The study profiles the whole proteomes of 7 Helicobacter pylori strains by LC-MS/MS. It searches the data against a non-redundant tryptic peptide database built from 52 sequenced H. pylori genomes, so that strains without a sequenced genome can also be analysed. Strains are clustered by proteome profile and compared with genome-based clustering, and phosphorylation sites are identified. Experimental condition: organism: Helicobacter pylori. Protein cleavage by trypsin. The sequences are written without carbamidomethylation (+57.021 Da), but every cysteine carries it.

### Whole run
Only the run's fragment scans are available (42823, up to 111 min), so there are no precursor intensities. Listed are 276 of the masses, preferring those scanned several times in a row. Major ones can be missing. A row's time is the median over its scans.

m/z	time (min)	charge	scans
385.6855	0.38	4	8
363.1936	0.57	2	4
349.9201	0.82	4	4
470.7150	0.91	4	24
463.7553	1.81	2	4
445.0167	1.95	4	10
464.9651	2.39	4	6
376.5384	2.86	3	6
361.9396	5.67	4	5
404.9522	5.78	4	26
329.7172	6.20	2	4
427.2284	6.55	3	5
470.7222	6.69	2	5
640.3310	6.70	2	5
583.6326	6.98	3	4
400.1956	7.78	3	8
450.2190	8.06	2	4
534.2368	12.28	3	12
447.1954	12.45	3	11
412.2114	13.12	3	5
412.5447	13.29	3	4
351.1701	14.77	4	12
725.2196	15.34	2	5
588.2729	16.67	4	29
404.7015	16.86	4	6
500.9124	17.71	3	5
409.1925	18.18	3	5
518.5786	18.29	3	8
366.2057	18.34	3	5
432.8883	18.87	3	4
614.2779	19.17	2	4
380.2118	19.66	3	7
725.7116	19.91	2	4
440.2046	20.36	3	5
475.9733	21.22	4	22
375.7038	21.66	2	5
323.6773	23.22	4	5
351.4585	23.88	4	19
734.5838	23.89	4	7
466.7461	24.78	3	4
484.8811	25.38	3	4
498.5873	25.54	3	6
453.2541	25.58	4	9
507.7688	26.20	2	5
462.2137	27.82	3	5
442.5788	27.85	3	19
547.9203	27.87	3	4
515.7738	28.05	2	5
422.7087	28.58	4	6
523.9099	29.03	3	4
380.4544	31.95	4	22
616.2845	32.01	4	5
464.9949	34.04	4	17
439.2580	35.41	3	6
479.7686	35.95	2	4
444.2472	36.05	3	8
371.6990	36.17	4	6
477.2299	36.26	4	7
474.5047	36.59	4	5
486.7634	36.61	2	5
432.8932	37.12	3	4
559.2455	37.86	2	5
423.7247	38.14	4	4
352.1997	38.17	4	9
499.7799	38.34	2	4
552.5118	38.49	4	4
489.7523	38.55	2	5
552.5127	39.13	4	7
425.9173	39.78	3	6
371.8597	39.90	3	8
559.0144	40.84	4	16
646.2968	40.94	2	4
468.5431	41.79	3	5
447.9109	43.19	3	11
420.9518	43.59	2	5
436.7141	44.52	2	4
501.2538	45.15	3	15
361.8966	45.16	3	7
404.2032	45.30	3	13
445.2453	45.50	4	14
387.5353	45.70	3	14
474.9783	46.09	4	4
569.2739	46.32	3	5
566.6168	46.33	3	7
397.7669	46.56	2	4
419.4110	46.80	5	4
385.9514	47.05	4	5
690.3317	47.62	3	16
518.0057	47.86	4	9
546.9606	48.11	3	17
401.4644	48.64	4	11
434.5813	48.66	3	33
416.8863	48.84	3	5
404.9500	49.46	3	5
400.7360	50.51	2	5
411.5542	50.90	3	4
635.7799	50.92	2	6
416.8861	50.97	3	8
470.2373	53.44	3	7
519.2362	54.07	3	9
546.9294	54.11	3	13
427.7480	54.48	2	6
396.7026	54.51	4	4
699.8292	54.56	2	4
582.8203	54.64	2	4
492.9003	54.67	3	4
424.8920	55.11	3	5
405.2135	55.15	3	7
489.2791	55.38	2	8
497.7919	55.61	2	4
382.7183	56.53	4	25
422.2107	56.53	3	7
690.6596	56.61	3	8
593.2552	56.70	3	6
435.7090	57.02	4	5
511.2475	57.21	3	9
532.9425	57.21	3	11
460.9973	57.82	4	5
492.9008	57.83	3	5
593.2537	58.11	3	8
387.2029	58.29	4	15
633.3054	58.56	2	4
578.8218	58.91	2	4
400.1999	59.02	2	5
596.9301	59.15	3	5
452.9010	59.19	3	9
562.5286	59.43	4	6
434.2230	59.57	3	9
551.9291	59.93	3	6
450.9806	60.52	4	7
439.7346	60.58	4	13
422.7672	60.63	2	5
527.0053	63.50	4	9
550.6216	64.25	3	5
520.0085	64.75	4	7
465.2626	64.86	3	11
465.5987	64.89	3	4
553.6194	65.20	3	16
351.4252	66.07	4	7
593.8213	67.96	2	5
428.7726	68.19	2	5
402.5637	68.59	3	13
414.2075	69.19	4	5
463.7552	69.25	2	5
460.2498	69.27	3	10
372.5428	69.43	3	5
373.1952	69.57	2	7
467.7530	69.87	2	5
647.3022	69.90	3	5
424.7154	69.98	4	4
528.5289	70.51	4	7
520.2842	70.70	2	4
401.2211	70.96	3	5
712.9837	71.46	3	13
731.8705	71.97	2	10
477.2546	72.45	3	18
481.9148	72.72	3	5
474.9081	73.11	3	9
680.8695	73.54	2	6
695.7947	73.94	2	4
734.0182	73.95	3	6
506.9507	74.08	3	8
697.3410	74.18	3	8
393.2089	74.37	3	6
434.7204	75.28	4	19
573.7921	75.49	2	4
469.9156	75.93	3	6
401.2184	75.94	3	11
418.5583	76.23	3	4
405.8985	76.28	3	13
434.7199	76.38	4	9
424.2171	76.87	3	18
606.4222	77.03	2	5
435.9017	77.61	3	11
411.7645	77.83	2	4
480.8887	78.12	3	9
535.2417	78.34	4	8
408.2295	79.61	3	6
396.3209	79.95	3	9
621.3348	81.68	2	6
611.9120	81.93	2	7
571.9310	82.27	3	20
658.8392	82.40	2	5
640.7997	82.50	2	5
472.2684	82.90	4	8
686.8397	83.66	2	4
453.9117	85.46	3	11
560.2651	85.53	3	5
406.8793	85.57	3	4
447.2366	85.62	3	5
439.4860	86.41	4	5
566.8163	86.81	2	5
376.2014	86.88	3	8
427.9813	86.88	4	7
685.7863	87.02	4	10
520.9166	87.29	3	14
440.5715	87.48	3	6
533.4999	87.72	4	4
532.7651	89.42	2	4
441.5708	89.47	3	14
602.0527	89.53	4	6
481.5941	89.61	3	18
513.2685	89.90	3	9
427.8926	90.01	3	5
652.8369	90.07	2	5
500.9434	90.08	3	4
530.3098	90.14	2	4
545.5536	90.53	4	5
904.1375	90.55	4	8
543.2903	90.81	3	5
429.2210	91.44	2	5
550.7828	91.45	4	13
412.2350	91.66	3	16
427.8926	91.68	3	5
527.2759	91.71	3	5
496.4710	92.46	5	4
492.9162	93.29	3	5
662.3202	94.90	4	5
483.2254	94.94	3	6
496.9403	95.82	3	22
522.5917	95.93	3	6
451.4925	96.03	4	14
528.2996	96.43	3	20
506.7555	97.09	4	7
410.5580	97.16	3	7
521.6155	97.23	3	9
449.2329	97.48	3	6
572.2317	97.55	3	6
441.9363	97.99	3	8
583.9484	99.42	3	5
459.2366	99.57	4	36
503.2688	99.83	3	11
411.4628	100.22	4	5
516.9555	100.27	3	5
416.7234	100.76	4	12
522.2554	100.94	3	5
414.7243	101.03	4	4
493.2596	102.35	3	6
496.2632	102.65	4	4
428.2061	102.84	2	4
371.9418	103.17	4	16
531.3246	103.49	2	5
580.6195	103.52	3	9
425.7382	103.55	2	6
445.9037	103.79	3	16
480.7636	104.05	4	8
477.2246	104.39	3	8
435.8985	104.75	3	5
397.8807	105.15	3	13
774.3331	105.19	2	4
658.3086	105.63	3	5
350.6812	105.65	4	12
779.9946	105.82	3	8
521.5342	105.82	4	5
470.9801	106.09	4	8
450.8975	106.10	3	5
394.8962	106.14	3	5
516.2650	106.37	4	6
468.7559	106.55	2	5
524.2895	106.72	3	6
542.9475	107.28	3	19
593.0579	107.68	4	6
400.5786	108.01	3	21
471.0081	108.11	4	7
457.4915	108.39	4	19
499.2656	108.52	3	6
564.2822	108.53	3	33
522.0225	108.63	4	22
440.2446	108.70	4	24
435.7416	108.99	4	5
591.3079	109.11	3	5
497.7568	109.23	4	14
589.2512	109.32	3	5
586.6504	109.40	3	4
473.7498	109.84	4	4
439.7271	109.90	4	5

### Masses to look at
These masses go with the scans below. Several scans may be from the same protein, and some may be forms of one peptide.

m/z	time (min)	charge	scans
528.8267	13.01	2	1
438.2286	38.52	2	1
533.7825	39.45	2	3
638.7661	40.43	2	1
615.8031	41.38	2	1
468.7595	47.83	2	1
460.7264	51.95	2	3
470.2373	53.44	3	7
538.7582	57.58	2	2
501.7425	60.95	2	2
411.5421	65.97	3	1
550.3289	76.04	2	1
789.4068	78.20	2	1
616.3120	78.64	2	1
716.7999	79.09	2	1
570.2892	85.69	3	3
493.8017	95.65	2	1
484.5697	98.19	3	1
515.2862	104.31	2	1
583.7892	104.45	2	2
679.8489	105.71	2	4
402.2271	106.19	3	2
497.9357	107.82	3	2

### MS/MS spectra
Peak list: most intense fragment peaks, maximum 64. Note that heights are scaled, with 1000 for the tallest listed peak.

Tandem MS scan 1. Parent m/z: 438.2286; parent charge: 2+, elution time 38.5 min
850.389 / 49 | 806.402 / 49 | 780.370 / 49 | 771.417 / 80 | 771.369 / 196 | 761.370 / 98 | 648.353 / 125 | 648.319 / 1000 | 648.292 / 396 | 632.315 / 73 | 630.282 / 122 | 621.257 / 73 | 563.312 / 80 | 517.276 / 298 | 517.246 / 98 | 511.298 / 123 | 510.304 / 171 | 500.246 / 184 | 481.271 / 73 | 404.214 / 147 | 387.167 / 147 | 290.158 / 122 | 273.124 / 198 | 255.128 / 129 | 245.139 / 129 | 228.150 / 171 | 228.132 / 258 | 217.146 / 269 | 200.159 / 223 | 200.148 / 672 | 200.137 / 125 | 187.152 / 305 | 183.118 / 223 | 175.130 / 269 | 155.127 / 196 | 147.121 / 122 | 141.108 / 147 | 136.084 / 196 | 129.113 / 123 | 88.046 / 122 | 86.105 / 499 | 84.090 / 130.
Annotated peaks:
y4: 517.276
y5: 648.319
y6: 761.370
b2: 228.132
y2-NH3: 273.124
y3-NH3: 387.167
y4-NH3: 500.246
y5-H2O: 630.282
a2: 200.137
R immonium: 129.113
Putative peptide: NIMLNDR - 99%

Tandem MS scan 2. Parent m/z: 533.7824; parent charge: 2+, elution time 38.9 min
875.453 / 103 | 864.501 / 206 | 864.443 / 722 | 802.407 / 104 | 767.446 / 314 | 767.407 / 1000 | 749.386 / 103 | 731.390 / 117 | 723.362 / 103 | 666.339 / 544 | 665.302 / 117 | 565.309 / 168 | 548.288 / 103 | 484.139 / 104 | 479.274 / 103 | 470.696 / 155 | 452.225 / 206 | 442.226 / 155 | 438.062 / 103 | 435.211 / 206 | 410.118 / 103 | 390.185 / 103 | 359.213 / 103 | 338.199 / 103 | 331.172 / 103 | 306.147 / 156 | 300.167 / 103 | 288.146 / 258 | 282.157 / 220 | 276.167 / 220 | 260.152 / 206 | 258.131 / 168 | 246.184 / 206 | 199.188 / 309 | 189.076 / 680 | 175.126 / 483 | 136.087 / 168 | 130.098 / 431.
Annotated peaks:
y1: 175.126
y3: 452.225
y4: 565.309
y5: 666.339
y6: 767.407
y7: 864.443
b3: 300.167
y3-NH3: 435.211
y4-NH3: 548.288
y6-H2O: 749.386
Putative peptide: TTPTTLNYR - 99%

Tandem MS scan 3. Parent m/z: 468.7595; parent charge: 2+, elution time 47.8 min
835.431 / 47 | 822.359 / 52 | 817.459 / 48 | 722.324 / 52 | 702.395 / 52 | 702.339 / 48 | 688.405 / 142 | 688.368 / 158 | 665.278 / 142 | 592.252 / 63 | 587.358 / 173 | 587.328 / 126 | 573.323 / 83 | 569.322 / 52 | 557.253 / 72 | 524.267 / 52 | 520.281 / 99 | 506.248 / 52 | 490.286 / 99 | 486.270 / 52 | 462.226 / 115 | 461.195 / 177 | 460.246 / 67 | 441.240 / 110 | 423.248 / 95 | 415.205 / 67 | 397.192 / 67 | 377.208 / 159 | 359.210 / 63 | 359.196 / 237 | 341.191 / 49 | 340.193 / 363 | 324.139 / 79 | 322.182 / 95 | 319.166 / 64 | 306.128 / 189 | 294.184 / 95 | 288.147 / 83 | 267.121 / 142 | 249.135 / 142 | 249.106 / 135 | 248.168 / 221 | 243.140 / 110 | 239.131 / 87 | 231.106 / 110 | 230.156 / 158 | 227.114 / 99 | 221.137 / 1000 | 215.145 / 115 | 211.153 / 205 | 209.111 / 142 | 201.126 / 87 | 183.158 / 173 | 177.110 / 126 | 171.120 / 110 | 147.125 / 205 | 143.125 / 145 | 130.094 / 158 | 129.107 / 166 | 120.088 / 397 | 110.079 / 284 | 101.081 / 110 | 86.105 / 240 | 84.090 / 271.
Annotated peaks:
y2: 248.168
y3: 377.208
y4: 490.286
y5: 587.328
y5 2+: 294.184
y6: 688.405
y7: 835.431
b2: 249.135
y1-H2O: 129.107
y2-H2O: 230.156
y3-H2O: 359.196
y5-H2O: 569.322
y7-H2O: 817.459
b2-H2O: 231.106
a2: 221.137
a3: 322.182
p-NH3 2+: 460.246
int. PIE: 340.193
int. TPIE: 441.240
int. PIE isotope: 341.191
Putative peptide: TFTPIETK - 99%

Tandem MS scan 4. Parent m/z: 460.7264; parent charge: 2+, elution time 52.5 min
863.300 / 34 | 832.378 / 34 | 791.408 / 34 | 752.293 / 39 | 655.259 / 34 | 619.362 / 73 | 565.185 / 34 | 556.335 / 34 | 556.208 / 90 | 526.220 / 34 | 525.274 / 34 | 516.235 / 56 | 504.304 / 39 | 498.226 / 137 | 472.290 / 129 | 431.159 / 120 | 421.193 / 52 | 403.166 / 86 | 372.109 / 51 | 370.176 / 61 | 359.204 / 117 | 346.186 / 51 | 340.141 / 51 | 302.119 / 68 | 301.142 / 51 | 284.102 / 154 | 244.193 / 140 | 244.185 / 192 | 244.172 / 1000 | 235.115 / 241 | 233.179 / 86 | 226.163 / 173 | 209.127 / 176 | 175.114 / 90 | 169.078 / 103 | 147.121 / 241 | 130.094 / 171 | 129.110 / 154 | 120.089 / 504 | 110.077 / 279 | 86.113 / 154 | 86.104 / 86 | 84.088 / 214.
Annotated peaks:
y2: 244.172
y3: 359.204
y4: 472.290
y5: 619.362
y7: 791.408
y2-H2O: 226.163
b3-H2O: 284.102
Putative peptide: EGDFIDPK - 99%

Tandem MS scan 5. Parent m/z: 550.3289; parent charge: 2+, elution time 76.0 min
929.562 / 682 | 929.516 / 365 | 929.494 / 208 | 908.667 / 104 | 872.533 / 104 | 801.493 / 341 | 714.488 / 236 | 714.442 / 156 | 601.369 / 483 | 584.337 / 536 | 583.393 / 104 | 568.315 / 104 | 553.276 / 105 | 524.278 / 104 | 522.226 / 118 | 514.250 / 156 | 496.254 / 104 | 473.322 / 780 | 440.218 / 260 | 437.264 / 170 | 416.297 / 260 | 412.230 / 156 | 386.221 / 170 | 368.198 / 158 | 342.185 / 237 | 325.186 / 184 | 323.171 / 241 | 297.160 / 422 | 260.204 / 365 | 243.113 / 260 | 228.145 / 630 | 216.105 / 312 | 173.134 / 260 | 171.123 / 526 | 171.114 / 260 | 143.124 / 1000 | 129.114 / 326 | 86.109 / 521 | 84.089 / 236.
Annotated peaks:
y2: 260.204
y4: 416.297
y5: 473.322
y6: 601.369
y7: 714.442
y8: 801.493
y9: 872.533
y10: 929.562
b2: 171.114
b3: 228.145
b5: 386.221
y6-NH3: 584.337
b5-H2O: 368.198
a2: 143.124
int. GAS: 216.105
int. QGG: 243.113
int. QGGV: 342.185
Putative peptide: AVGASIQGGVLK - 99%

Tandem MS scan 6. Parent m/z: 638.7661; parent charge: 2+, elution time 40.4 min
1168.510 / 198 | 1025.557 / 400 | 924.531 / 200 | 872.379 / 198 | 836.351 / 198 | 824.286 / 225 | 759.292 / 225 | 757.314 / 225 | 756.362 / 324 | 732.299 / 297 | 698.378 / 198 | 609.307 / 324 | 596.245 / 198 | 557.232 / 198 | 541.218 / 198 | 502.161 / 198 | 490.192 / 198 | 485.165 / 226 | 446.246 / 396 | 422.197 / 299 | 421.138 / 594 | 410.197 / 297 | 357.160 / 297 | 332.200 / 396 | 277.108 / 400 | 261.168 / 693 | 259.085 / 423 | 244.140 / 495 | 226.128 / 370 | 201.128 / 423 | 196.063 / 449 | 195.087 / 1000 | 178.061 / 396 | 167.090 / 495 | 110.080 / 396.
Annotated peaks:
y3: 332.200
y7: 872.379
b2-H2O: 259.085
b4-H2O: 502.161
Putative peptide: EM[Oxidation]QDFYDANK - 60%; other - 40%

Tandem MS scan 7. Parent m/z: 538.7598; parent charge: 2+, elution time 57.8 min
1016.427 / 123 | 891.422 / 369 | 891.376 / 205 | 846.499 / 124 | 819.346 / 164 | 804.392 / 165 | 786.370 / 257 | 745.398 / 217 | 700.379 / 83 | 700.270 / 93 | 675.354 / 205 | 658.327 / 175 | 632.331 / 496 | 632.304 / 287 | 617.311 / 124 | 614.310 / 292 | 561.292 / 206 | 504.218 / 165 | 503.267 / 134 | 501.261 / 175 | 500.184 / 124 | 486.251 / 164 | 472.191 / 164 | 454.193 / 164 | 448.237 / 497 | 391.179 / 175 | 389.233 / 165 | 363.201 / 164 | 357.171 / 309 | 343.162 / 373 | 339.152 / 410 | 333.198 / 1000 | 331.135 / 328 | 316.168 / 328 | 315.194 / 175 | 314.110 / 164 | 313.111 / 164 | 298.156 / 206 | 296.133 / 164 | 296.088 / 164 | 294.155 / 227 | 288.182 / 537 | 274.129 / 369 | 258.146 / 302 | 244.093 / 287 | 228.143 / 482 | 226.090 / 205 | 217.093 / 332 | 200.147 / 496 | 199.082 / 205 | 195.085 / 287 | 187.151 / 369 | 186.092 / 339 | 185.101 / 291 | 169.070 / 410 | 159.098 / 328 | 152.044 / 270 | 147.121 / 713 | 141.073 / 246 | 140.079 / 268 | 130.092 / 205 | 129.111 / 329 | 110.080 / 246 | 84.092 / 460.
Annotated peaks:
y2: 333.198
y3: 448.237
y4: 561.292
y5: 675.354
y6: 804.392
y7: 891.422
b2: 186.092
y1-NH3: 130.092
y2-NH3: 316.168
y5-NH3: 658.327
y6-H2O: 786.370
int. NSE: 331.135
int. NLD: 343.162
Putative peptide: ANSENLDWK - 99%

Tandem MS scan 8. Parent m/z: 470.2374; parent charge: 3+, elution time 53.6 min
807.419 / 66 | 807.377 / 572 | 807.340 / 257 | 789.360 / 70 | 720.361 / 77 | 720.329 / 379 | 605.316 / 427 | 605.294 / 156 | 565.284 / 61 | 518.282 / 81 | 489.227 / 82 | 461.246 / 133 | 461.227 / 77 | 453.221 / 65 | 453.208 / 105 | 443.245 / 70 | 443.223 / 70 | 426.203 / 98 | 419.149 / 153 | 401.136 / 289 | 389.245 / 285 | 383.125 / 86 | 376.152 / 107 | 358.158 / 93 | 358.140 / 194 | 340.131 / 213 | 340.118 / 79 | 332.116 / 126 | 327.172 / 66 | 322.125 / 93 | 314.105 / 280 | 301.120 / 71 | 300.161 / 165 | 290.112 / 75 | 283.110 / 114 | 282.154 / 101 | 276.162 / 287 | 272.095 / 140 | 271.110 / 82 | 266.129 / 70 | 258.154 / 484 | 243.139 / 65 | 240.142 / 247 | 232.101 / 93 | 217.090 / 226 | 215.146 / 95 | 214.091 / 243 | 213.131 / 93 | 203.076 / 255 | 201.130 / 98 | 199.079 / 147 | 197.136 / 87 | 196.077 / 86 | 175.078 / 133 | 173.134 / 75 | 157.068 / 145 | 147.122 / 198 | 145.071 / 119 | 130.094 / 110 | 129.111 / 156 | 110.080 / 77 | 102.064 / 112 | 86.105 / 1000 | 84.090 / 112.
Annotated peaks:
y2: 276.162
y3: 389.245
y4: 518.282
y5: 605.316
y6: 720.329
y7: 807.377
b2: 201.130
b3: 258.154
b6: 489.227
y7-H2O: 789.360
b3-H2O: 240.142
b4-H2O: 327.172
a2: 173.134
int. SDSE: 419.149
Putative peptide: ISGSSGLSDSEIEK - 99%

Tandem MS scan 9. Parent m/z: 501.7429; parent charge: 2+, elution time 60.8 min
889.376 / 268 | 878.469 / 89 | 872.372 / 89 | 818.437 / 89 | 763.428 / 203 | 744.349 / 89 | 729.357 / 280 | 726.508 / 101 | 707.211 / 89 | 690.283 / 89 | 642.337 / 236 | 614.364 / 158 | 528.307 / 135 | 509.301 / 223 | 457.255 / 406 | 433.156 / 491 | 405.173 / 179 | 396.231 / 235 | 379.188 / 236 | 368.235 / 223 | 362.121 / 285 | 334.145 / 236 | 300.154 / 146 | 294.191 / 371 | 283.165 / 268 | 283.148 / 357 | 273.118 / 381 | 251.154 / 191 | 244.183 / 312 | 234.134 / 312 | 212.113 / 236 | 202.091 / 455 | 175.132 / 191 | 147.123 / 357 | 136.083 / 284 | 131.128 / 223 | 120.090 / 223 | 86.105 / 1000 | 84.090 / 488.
Annotated peaks:
y2: 294.191
y3: 457.255
y4: 528.307
y5: 642.337
y6: 729.357
y7: 889.376
y7-NH3: 872.372
Putative peptide: ICSNAYFK - 99%

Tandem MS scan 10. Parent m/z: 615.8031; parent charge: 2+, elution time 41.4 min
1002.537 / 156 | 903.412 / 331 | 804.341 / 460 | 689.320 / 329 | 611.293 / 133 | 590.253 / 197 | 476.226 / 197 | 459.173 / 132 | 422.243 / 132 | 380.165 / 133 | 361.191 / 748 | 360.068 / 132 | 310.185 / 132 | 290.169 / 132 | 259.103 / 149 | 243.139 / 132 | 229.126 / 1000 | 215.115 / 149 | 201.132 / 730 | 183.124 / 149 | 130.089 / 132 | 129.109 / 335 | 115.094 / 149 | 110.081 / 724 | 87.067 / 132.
Annotated peaks:
y3: 361.191
y4: 476.226
y5: 590.253
y6: 689.320
y7: 804.341
y8: 903.412
b2: 229.126
y4-NH3: 459.173
b3-H2O: 310.185
Putative peptide: VEVVDVNN[Deamidated]GER - 98%

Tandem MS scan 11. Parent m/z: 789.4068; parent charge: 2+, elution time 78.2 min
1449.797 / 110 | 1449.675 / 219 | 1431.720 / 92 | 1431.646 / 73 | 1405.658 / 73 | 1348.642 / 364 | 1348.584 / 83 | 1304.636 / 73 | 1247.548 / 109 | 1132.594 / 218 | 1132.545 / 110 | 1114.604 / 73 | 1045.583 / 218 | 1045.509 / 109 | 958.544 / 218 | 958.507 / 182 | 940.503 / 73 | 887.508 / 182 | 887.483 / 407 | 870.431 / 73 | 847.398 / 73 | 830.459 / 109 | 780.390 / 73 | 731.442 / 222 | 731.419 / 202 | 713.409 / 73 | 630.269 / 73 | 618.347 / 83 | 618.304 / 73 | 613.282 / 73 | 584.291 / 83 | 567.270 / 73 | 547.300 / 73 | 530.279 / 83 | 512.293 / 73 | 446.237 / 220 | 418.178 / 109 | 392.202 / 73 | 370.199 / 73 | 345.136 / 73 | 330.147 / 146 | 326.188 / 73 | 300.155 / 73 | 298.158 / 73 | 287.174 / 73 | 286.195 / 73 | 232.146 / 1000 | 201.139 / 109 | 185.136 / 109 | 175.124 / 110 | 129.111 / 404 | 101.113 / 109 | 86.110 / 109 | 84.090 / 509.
Annotated peaks:
y1: 175.124
y2: 232.146
y5: 547.300
y6: 618.304
y7: 731.419
y8: 830.459
y9: 887.483
y10: 958.544
y11: 1045.583
y14: 1348.642
y15: 1449.675
b4: 446.237
b9: 847.398
b12: 1132.594
y3-NH3: 330.147
y5-NH3: 530.279
y7-H2O: 713.409
y10-H2O: 940.503
y15-H2O: 1431.720
b12-H2O: 1114.604
p-H2O 2+: 780.390
Putative peptide: KTTDSSAGVLATVDGR - 99%

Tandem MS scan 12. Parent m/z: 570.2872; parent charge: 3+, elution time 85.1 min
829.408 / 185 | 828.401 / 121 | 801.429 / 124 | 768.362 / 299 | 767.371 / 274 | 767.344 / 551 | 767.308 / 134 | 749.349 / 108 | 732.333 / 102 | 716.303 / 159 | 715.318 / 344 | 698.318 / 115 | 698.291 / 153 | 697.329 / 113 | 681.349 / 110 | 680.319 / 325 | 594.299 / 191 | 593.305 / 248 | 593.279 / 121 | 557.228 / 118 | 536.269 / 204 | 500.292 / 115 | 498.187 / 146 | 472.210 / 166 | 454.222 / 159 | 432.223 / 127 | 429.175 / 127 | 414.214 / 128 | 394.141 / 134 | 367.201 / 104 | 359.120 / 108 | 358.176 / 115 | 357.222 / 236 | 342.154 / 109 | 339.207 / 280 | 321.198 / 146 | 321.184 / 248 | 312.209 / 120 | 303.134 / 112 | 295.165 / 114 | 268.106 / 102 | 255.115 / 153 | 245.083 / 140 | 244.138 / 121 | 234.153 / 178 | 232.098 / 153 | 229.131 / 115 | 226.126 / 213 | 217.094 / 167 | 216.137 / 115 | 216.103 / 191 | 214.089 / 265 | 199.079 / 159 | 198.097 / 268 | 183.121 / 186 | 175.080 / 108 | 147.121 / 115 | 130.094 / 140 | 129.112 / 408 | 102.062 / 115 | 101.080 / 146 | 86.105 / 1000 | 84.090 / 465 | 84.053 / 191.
Annotated peaks:
y2: 234.153
y3: 321.184
y5: 536.269
y6: 593.279
y7: 680.319
y8: 767.344
b2: 244.138
b3: 357.222
b6: 715.318
b6 2+: 358.176
b7: 828.401
y4-NH3: 432.223
y8-H2O: 749.349
b2-H2O: 226.126
b3-H2O: 339.207
b4-H2O: 454.222
b6-H2O: 697.329
b6-NH3: 698.291
a2: 216.137
int. SSG: 232.098
int. SQS: 303.134
int. DEN: 359.120
int. LDEN: 472.210
b7 isotope: 829.408
Putative peptide: DKLDENLLSSGSQSSK selected as M+1 - 85%; other - 15%

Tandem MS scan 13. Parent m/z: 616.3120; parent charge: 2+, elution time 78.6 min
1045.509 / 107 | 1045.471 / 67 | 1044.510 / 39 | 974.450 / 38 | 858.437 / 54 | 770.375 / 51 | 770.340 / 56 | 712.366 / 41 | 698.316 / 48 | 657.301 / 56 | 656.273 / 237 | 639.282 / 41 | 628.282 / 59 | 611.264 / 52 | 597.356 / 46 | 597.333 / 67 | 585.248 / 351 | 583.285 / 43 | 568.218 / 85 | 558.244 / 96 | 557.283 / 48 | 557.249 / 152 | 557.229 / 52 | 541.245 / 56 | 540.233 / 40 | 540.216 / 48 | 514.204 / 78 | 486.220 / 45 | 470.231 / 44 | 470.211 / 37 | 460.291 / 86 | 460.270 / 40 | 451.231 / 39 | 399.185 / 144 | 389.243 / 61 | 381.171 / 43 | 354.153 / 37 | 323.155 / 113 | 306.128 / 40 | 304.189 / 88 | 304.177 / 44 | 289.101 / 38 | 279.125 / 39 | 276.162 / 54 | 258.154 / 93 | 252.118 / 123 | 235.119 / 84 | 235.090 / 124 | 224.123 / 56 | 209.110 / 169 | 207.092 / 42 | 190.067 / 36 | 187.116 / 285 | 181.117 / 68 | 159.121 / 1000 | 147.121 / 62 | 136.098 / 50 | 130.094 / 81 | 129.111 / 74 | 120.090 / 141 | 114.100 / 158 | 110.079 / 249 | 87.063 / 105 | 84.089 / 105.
Annotated peaks:
y2: 276.162
y3: 389.243
y4: 460.270
y5: 597.333
y6: 712.366
y8: 974.450
y9: 1045.509
b2: 187.116
b3: 258.154
b9-NH3 2+: 470.211
Putative peptide: SVADFN[Deamidated]HALEK - 55%; SVADFNHALEK selected as M+1 - 35%

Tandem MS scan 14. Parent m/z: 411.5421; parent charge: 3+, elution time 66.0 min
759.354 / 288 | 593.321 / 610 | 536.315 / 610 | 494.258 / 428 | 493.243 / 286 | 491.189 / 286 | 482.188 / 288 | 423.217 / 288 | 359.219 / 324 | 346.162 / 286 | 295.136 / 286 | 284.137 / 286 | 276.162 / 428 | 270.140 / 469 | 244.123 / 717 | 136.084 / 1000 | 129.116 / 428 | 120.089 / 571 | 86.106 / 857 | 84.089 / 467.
Annotated peaks: no assignments
Putative peptide: not identified

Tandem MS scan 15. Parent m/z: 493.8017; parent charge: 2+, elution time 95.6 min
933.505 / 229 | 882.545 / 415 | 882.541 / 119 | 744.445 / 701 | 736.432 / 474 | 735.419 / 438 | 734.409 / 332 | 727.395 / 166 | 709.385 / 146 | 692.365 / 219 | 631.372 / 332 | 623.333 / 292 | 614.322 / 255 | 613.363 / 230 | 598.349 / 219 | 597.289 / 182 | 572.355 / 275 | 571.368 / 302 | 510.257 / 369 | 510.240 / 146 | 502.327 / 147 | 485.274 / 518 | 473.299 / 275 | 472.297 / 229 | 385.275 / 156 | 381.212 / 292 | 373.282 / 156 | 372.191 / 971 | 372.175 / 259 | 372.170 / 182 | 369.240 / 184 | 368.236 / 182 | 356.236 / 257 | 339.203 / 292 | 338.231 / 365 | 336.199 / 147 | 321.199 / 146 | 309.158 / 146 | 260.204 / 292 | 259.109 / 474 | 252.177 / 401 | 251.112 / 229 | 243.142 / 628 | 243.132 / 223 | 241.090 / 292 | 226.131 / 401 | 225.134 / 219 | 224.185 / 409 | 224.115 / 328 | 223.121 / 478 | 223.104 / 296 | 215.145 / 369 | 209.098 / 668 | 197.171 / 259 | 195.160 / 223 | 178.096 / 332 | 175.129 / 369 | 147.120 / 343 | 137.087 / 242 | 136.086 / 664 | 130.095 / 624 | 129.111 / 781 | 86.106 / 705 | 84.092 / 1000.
Annotated peaks:
y2: 260.204
y3: 373.282
y4: 502.327
y5: 631.372
y6: 744.445
b2: 243.142
b3: 356.236
b4: 485.274
b5: 614.322
b6: 727.395
y5-H2O: 613.363
b2-H2O: 225.134
b3-H2O: 338.231
b3-NH3: 339.203
b5-NH3: 597.289
b6-H2O: 709.385
a2: 215.145
int. LEE: 372.175
Putative peptide: NKLEEILK - 99%

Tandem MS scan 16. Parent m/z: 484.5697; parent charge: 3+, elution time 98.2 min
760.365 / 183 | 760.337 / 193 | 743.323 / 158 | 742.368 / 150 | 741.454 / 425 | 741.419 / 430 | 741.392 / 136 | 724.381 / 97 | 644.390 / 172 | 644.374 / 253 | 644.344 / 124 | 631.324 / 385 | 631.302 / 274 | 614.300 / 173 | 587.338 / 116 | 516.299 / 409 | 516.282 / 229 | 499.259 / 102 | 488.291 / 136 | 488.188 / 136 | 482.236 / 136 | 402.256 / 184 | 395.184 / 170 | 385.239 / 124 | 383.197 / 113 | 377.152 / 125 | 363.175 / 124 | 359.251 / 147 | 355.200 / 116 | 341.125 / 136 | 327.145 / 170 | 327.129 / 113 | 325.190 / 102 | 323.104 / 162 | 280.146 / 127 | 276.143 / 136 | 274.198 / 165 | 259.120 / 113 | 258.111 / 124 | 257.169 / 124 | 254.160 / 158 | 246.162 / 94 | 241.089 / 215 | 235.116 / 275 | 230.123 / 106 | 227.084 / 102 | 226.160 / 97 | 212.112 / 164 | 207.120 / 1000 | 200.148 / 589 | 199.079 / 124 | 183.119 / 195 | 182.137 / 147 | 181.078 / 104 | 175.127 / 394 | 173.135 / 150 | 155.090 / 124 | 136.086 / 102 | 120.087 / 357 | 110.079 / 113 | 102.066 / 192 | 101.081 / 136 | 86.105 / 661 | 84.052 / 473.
Annotated peaks:
y1: 175.127
y2: 274.198
y3: 402.256
y4: 516.282
y5: 631.324
y6: 760.365
b2: 235.116
b3: 363.175
y2-NH3: 257.169
y3-NH3: 385.239
y4-NH3: 499.259
y5-NH3: 614.300
y6-H2O: 742.368
y6-NH3: 743.323
a2: 207.120
Putative peptide: SFQESLEDNQVR - 99%

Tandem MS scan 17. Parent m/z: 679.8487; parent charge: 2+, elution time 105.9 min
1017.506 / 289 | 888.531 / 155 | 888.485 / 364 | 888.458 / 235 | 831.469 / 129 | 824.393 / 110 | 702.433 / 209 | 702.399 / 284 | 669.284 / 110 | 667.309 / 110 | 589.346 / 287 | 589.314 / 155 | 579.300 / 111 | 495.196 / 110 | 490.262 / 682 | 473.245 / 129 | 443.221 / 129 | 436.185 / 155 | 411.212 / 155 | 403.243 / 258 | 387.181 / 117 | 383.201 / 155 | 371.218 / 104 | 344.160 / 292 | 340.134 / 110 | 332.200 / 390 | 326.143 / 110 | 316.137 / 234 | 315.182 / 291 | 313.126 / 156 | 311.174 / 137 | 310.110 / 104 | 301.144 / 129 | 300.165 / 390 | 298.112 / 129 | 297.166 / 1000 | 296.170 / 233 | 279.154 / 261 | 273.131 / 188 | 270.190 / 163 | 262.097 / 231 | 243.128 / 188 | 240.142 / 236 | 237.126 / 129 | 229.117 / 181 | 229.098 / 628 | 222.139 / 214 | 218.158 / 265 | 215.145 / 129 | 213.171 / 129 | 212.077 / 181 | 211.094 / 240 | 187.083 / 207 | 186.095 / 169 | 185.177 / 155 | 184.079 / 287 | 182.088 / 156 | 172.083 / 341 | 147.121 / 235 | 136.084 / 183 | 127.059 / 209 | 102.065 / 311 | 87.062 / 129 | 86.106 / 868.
Annotated peaks:
y1: 147.121
y2: 218.158
y3: 332.200
y4: 403.243
y5: 490.262
y6: 589.346
y7: 702.399
y8: 831.469
y9: 888.485
y10: 1017.506
b3: 229.098
y3-NH3: 315.182
y5-NH3: 473.245
b3-H2O: 211.094
b3-NH3: 212.077
int. GLE: 300.165
int. SANA: 344.160
Putative peptide: GNGLEGELVSANAK - 99%

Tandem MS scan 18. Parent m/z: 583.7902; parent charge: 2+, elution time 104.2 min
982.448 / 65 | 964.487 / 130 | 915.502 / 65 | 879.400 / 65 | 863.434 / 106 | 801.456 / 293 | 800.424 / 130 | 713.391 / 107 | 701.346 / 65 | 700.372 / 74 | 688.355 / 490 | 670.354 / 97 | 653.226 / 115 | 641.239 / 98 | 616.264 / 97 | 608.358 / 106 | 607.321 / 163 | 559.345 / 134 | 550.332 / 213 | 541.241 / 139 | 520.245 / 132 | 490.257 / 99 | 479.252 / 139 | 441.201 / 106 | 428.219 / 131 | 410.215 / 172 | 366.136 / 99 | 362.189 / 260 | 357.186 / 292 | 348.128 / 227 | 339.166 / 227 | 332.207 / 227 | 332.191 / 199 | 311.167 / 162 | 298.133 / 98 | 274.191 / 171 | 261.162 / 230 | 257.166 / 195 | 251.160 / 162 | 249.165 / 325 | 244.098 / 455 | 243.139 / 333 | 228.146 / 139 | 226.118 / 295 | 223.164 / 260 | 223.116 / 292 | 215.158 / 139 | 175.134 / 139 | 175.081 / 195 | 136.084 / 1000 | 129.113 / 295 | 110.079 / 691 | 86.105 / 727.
Annotated peaks:
y2: 261.162
y3: 332.191
y6: 688.355
y7: 801.456
y8: 964.487
b3: 366.136
y6-H2O: 670.354
b3-H2O: 348.128
Putative peptide: DSYIENIANK - 99%

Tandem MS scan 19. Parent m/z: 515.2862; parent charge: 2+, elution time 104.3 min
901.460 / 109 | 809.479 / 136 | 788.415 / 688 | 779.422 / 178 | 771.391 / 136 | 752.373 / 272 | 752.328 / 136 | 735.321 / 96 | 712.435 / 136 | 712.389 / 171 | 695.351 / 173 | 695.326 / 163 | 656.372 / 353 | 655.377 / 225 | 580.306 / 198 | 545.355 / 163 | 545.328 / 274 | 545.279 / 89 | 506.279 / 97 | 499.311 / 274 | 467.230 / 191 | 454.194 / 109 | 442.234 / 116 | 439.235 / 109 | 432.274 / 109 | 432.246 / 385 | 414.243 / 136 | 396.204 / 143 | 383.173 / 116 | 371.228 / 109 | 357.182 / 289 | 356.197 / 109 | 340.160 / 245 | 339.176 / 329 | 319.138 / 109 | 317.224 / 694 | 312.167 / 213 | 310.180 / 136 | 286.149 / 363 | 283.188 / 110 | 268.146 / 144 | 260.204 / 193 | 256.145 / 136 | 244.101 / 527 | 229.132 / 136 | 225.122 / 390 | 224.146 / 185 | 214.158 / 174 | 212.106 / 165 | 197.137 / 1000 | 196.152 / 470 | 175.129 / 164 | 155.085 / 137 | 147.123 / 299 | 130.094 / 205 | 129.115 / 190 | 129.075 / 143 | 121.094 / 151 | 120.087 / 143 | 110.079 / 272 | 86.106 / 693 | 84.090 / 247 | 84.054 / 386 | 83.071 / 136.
Annotated peaks:
y2: 260.204
y3: 317.224
y4: 432.246
y5: 545.328
y7: 788.415
b3: 357.182
y4-H2O: 414.243
y6-H2O: 655.377
y6-NH3: 656.372
y7-NH3: 771.391
y8-H2O 2+: 442.234
b2-H2O: 224.146
b2-NH3: 225.122
b3-H2O: 339.176
b3-NH3: 340.160
b4-H2O: 467.230
b5-H2O: 580.306
b6-H2O: 695.326
b7-H2O: 752.373
a2: 214.158
p-H2O 2+: 506.279
Putative peptide: QLDQLDGLK - 75%; QLDQLDGIK - 25%

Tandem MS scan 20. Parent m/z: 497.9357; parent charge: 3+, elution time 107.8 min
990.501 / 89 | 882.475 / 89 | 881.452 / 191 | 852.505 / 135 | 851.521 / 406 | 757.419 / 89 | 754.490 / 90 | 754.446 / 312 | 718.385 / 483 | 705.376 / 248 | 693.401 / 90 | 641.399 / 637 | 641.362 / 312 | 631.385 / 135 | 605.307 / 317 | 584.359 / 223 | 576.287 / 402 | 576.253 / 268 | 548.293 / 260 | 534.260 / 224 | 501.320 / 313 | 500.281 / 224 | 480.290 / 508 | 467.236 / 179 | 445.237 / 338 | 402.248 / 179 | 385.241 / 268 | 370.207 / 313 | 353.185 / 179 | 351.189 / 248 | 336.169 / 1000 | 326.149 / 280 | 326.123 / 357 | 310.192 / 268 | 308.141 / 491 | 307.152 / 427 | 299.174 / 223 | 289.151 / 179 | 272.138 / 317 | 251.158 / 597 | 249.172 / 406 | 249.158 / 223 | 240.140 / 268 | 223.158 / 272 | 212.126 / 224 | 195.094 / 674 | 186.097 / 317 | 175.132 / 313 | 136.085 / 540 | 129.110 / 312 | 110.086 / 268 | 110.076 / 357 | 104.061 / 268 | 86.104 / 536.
Annotated peaks:
y2: 289.151
y3: 402.248
y4: 501.320
y6: 705.376
y6 2+: 353.185
b2: 251.158
b4: 445.237
b5: 576.287
b9: 990.501
y2-NH3: 272.138
y5-CH4SO: 584.359
y8-CH4SO: 851.521
b3-H2O: 370.207
a1: 110.076
a2: 223.158
Putative peptide: HIHGMPLGM[Oxidation]VLNR selected as M+1 - 99%

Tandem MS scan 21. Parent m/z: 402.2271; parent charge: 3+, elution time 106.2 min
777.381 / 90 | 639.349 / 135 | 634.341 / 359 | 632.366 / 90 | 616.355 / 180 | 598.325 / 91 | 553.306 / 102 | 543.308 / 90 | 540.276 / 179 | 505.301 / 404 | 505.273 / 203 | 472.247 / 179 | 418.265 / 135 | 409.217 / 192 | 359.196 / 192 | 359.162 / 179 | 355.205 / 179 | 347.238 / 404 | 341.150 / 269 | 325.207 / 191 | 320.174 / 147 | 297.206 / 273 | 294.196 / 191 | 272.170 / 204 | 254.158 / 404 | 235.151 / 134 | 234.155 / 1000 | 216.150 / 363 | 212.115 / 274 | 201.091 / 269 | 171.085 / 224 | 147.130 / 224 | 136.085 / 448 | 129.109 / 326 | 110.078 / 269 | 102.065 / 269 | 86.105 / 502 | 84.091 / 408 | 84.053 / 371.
Annotated peaks:
y2: 234.155
y3: 347.238
y4: 418.265
y5: 505.301
y6: 634.341
b3: 272.170
b5: 472.247
y6-H2O: 616.355
b3-H2O: 254.158
b6-H2O: 553.306
int. GTAE: 359.162
int. SAIS: 359.196
Putative peptide: IGTAEVESAISK - 99%

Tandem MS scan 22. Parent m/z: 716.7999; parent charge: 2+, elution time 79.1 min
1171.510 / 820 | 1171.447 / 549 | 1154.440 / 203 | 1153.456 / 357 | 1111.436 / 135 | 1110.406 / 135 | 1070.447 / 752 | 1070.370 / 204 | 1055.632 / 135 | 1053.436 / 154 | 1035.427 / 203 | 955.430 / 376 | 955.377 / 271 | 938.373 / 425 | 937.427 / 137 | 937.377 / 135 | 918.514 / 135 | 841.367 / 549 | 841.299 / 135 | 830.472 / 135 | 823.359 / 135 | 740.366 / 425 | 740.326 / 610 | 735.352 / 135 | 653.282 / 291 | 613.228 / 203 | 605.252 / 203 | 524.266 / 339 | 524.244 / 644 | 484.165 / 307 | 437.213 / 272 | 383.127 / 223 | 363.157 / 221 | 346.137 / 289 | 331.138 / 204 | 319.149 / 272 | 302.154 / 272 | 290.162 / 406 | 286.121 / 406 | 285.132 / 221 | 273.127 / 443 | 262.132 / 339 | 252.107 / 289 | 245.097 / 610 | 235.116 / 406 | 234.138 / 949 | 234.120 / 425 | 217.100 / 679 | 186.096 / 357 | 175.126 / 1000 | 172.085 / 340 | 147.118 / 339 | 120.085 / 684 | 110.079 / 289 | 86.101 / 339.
Annotated peaks:
y3: 437.213
y4: 524.244
y5: 653.282
y6: 740.326
y7: 841.367
y8: 955.430
y9: 1070.447
y10: 1171.510
b3: 363.157
y2-NH3: 273.127
y7-H2O: 823.359
y8-H2O: 937.377
y8-NH3: 938.373
y9-NH3: 1053.436
y10-H2O: 1153.456
y10-NH3: 1154.440
b2-NH3: 245.097
b3-NH3: 346.137
a2: 234.120
Putative peptide: NFTDNTSESFDR - 99%

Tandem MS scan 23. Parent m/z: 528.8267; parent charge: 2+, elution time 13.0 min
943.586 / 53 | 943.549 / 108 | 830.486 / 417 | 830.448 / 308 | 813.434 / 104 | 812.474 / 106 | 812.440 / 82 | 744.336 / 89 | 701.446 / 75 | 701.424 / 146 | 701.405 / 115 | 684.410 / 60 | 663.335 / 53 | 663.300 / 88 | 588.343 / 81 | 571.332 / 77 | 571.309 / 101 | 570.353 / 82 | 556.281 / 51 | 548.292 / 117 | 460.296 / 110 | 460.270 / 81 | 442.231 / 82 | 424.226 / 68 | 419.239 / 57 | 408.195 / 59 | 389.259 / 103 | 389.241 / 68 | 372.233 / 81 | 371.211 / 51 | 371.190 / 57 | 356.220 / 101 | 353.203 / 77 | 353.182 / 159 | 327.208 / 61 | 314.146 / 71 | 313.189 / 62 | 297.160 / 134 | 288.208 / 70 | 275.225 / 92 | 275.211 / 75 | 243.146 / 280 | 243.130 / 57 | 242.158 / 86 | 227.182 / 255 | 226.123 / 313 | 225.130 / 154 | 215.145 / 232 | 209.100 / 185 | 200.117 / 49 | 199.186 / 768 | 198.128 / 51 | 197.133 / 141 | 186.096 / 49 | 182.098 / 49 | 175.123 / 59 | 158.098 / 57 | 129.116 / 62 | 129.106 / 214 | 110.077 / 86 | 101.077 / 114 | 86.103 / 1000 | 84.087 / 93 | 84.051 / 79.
Annotated peaks:
y2: 275.211
y3: 389.259
y4: 460.296
y5: 588.343
y6: 701.424
y7: 830.486
y8: 943.549
b2: 227.182
b3: 356.220
y1-H2O: 129.106
y3-NH3: 372.233
y5-NH3: 571.309
y6-NH3: 684.410
y7-H2O: 812.474
y7-NH3: 813.434
a2: 199.186
int. LQA: 313.189
int. QAN: 314.146
int. ELQA: 442.231
Putative peptide: IIELQANKK - 99%

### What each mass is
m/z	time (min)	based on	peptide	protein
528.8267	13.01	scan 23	IIELQANKK	fabZ
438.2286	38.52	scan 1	NIMLNDR	ligA
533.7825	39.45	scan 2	TTPTTLNYR	NAD(P)/FAD-dependent oxidoreductase (A0AAW8XE08)
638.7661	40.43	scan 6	EM[Oxidation]QDFYDANK (uncertain)	HP_0175 (or a close relative), if the peptide is right
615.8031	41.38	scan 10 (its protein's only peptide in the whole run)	VEVVDVNN[Deamidated]GER	panD (rests on one peptide)
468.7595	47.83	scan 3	TFTPIETK	pbp1
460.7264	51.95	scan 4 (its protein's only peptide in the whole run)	EGDFIDPK	TonB C-terminal domain-containing protein (A0A438ZE24) (rests on one peptide)
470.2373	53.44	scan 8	ISGSSGLSDSEIEK	dnaK
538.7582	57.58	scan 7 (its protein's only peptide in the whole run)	ANSENLDWK	a variant or close relative of ilvE (rests on one peptide)
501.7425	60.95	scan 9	ICSNAYFK	cstA
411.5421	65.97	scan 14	no label	-
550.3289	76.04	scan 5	AVGASIQGGVLK	dnaK
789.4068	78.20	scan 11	KTTDSSAGVLATVDGR	HP_0175
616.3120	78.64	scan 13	SVADFN[Deamidated]HALEK (uncertain)	htrA
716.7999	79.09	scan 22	NFTDNTSESFDR	NAD(P)/FAD-dependent oxidoreductase (A0AAW8XE08)
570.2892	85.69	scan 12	DKLDENLLSSGSQSSK selected as M+1	Thiol:disulfide interchange protein (A0A4Y4XIH2)
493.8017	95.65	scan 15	NKLEEILK	carA
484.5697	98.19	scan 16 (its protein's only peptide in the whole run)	SFQESLEDNQVR	IS701 family transposase (A0AAW8XCX4) (rests on one peptide)
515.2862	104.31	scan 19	QLDQLDGLK (I or L uncertain)	pbp1
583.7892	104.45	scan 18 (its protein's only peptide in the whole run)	DSYIENIANK	Restriction endonuclease (A0AB37V0F2) (rests on one peptide)
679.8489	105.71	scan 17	GNGLEGELVSANAK	ligA
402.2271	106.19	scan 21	IGTAEVESAISK	acsA
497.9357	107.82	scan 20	HIHGMPLGM[Oxidation]VLNR selected as M+1	Arginase (A0A6F8E8G8)

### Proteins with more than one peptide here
- Scans 1 and 17: 2 peptides of DNA ligase (ligA, A0A7K1P1I3). These scans cover residues 134-147 and 360-366 of its 657 residues.
- Scans 2 and 22: 2 peptides of NAD(P)/FAD-dependent oxidoreductase (RGC53_06330, A0AAW8XE08). These scans cover residues 184-192 and 237-248 of its 324 residues.
- Scans 3 and 19: 2 peptides of Penicillin binding protein (pbp1, A9ZLW8). These scans cover residues 270-278 and 511-518 of its 660 residues.
- Scans 5 and 8: 2 peptides of Chaperone protein DnaK (dnaK, Q9ZMW4). These scans cover residues 366-377 and 495-508 of its 620 residues.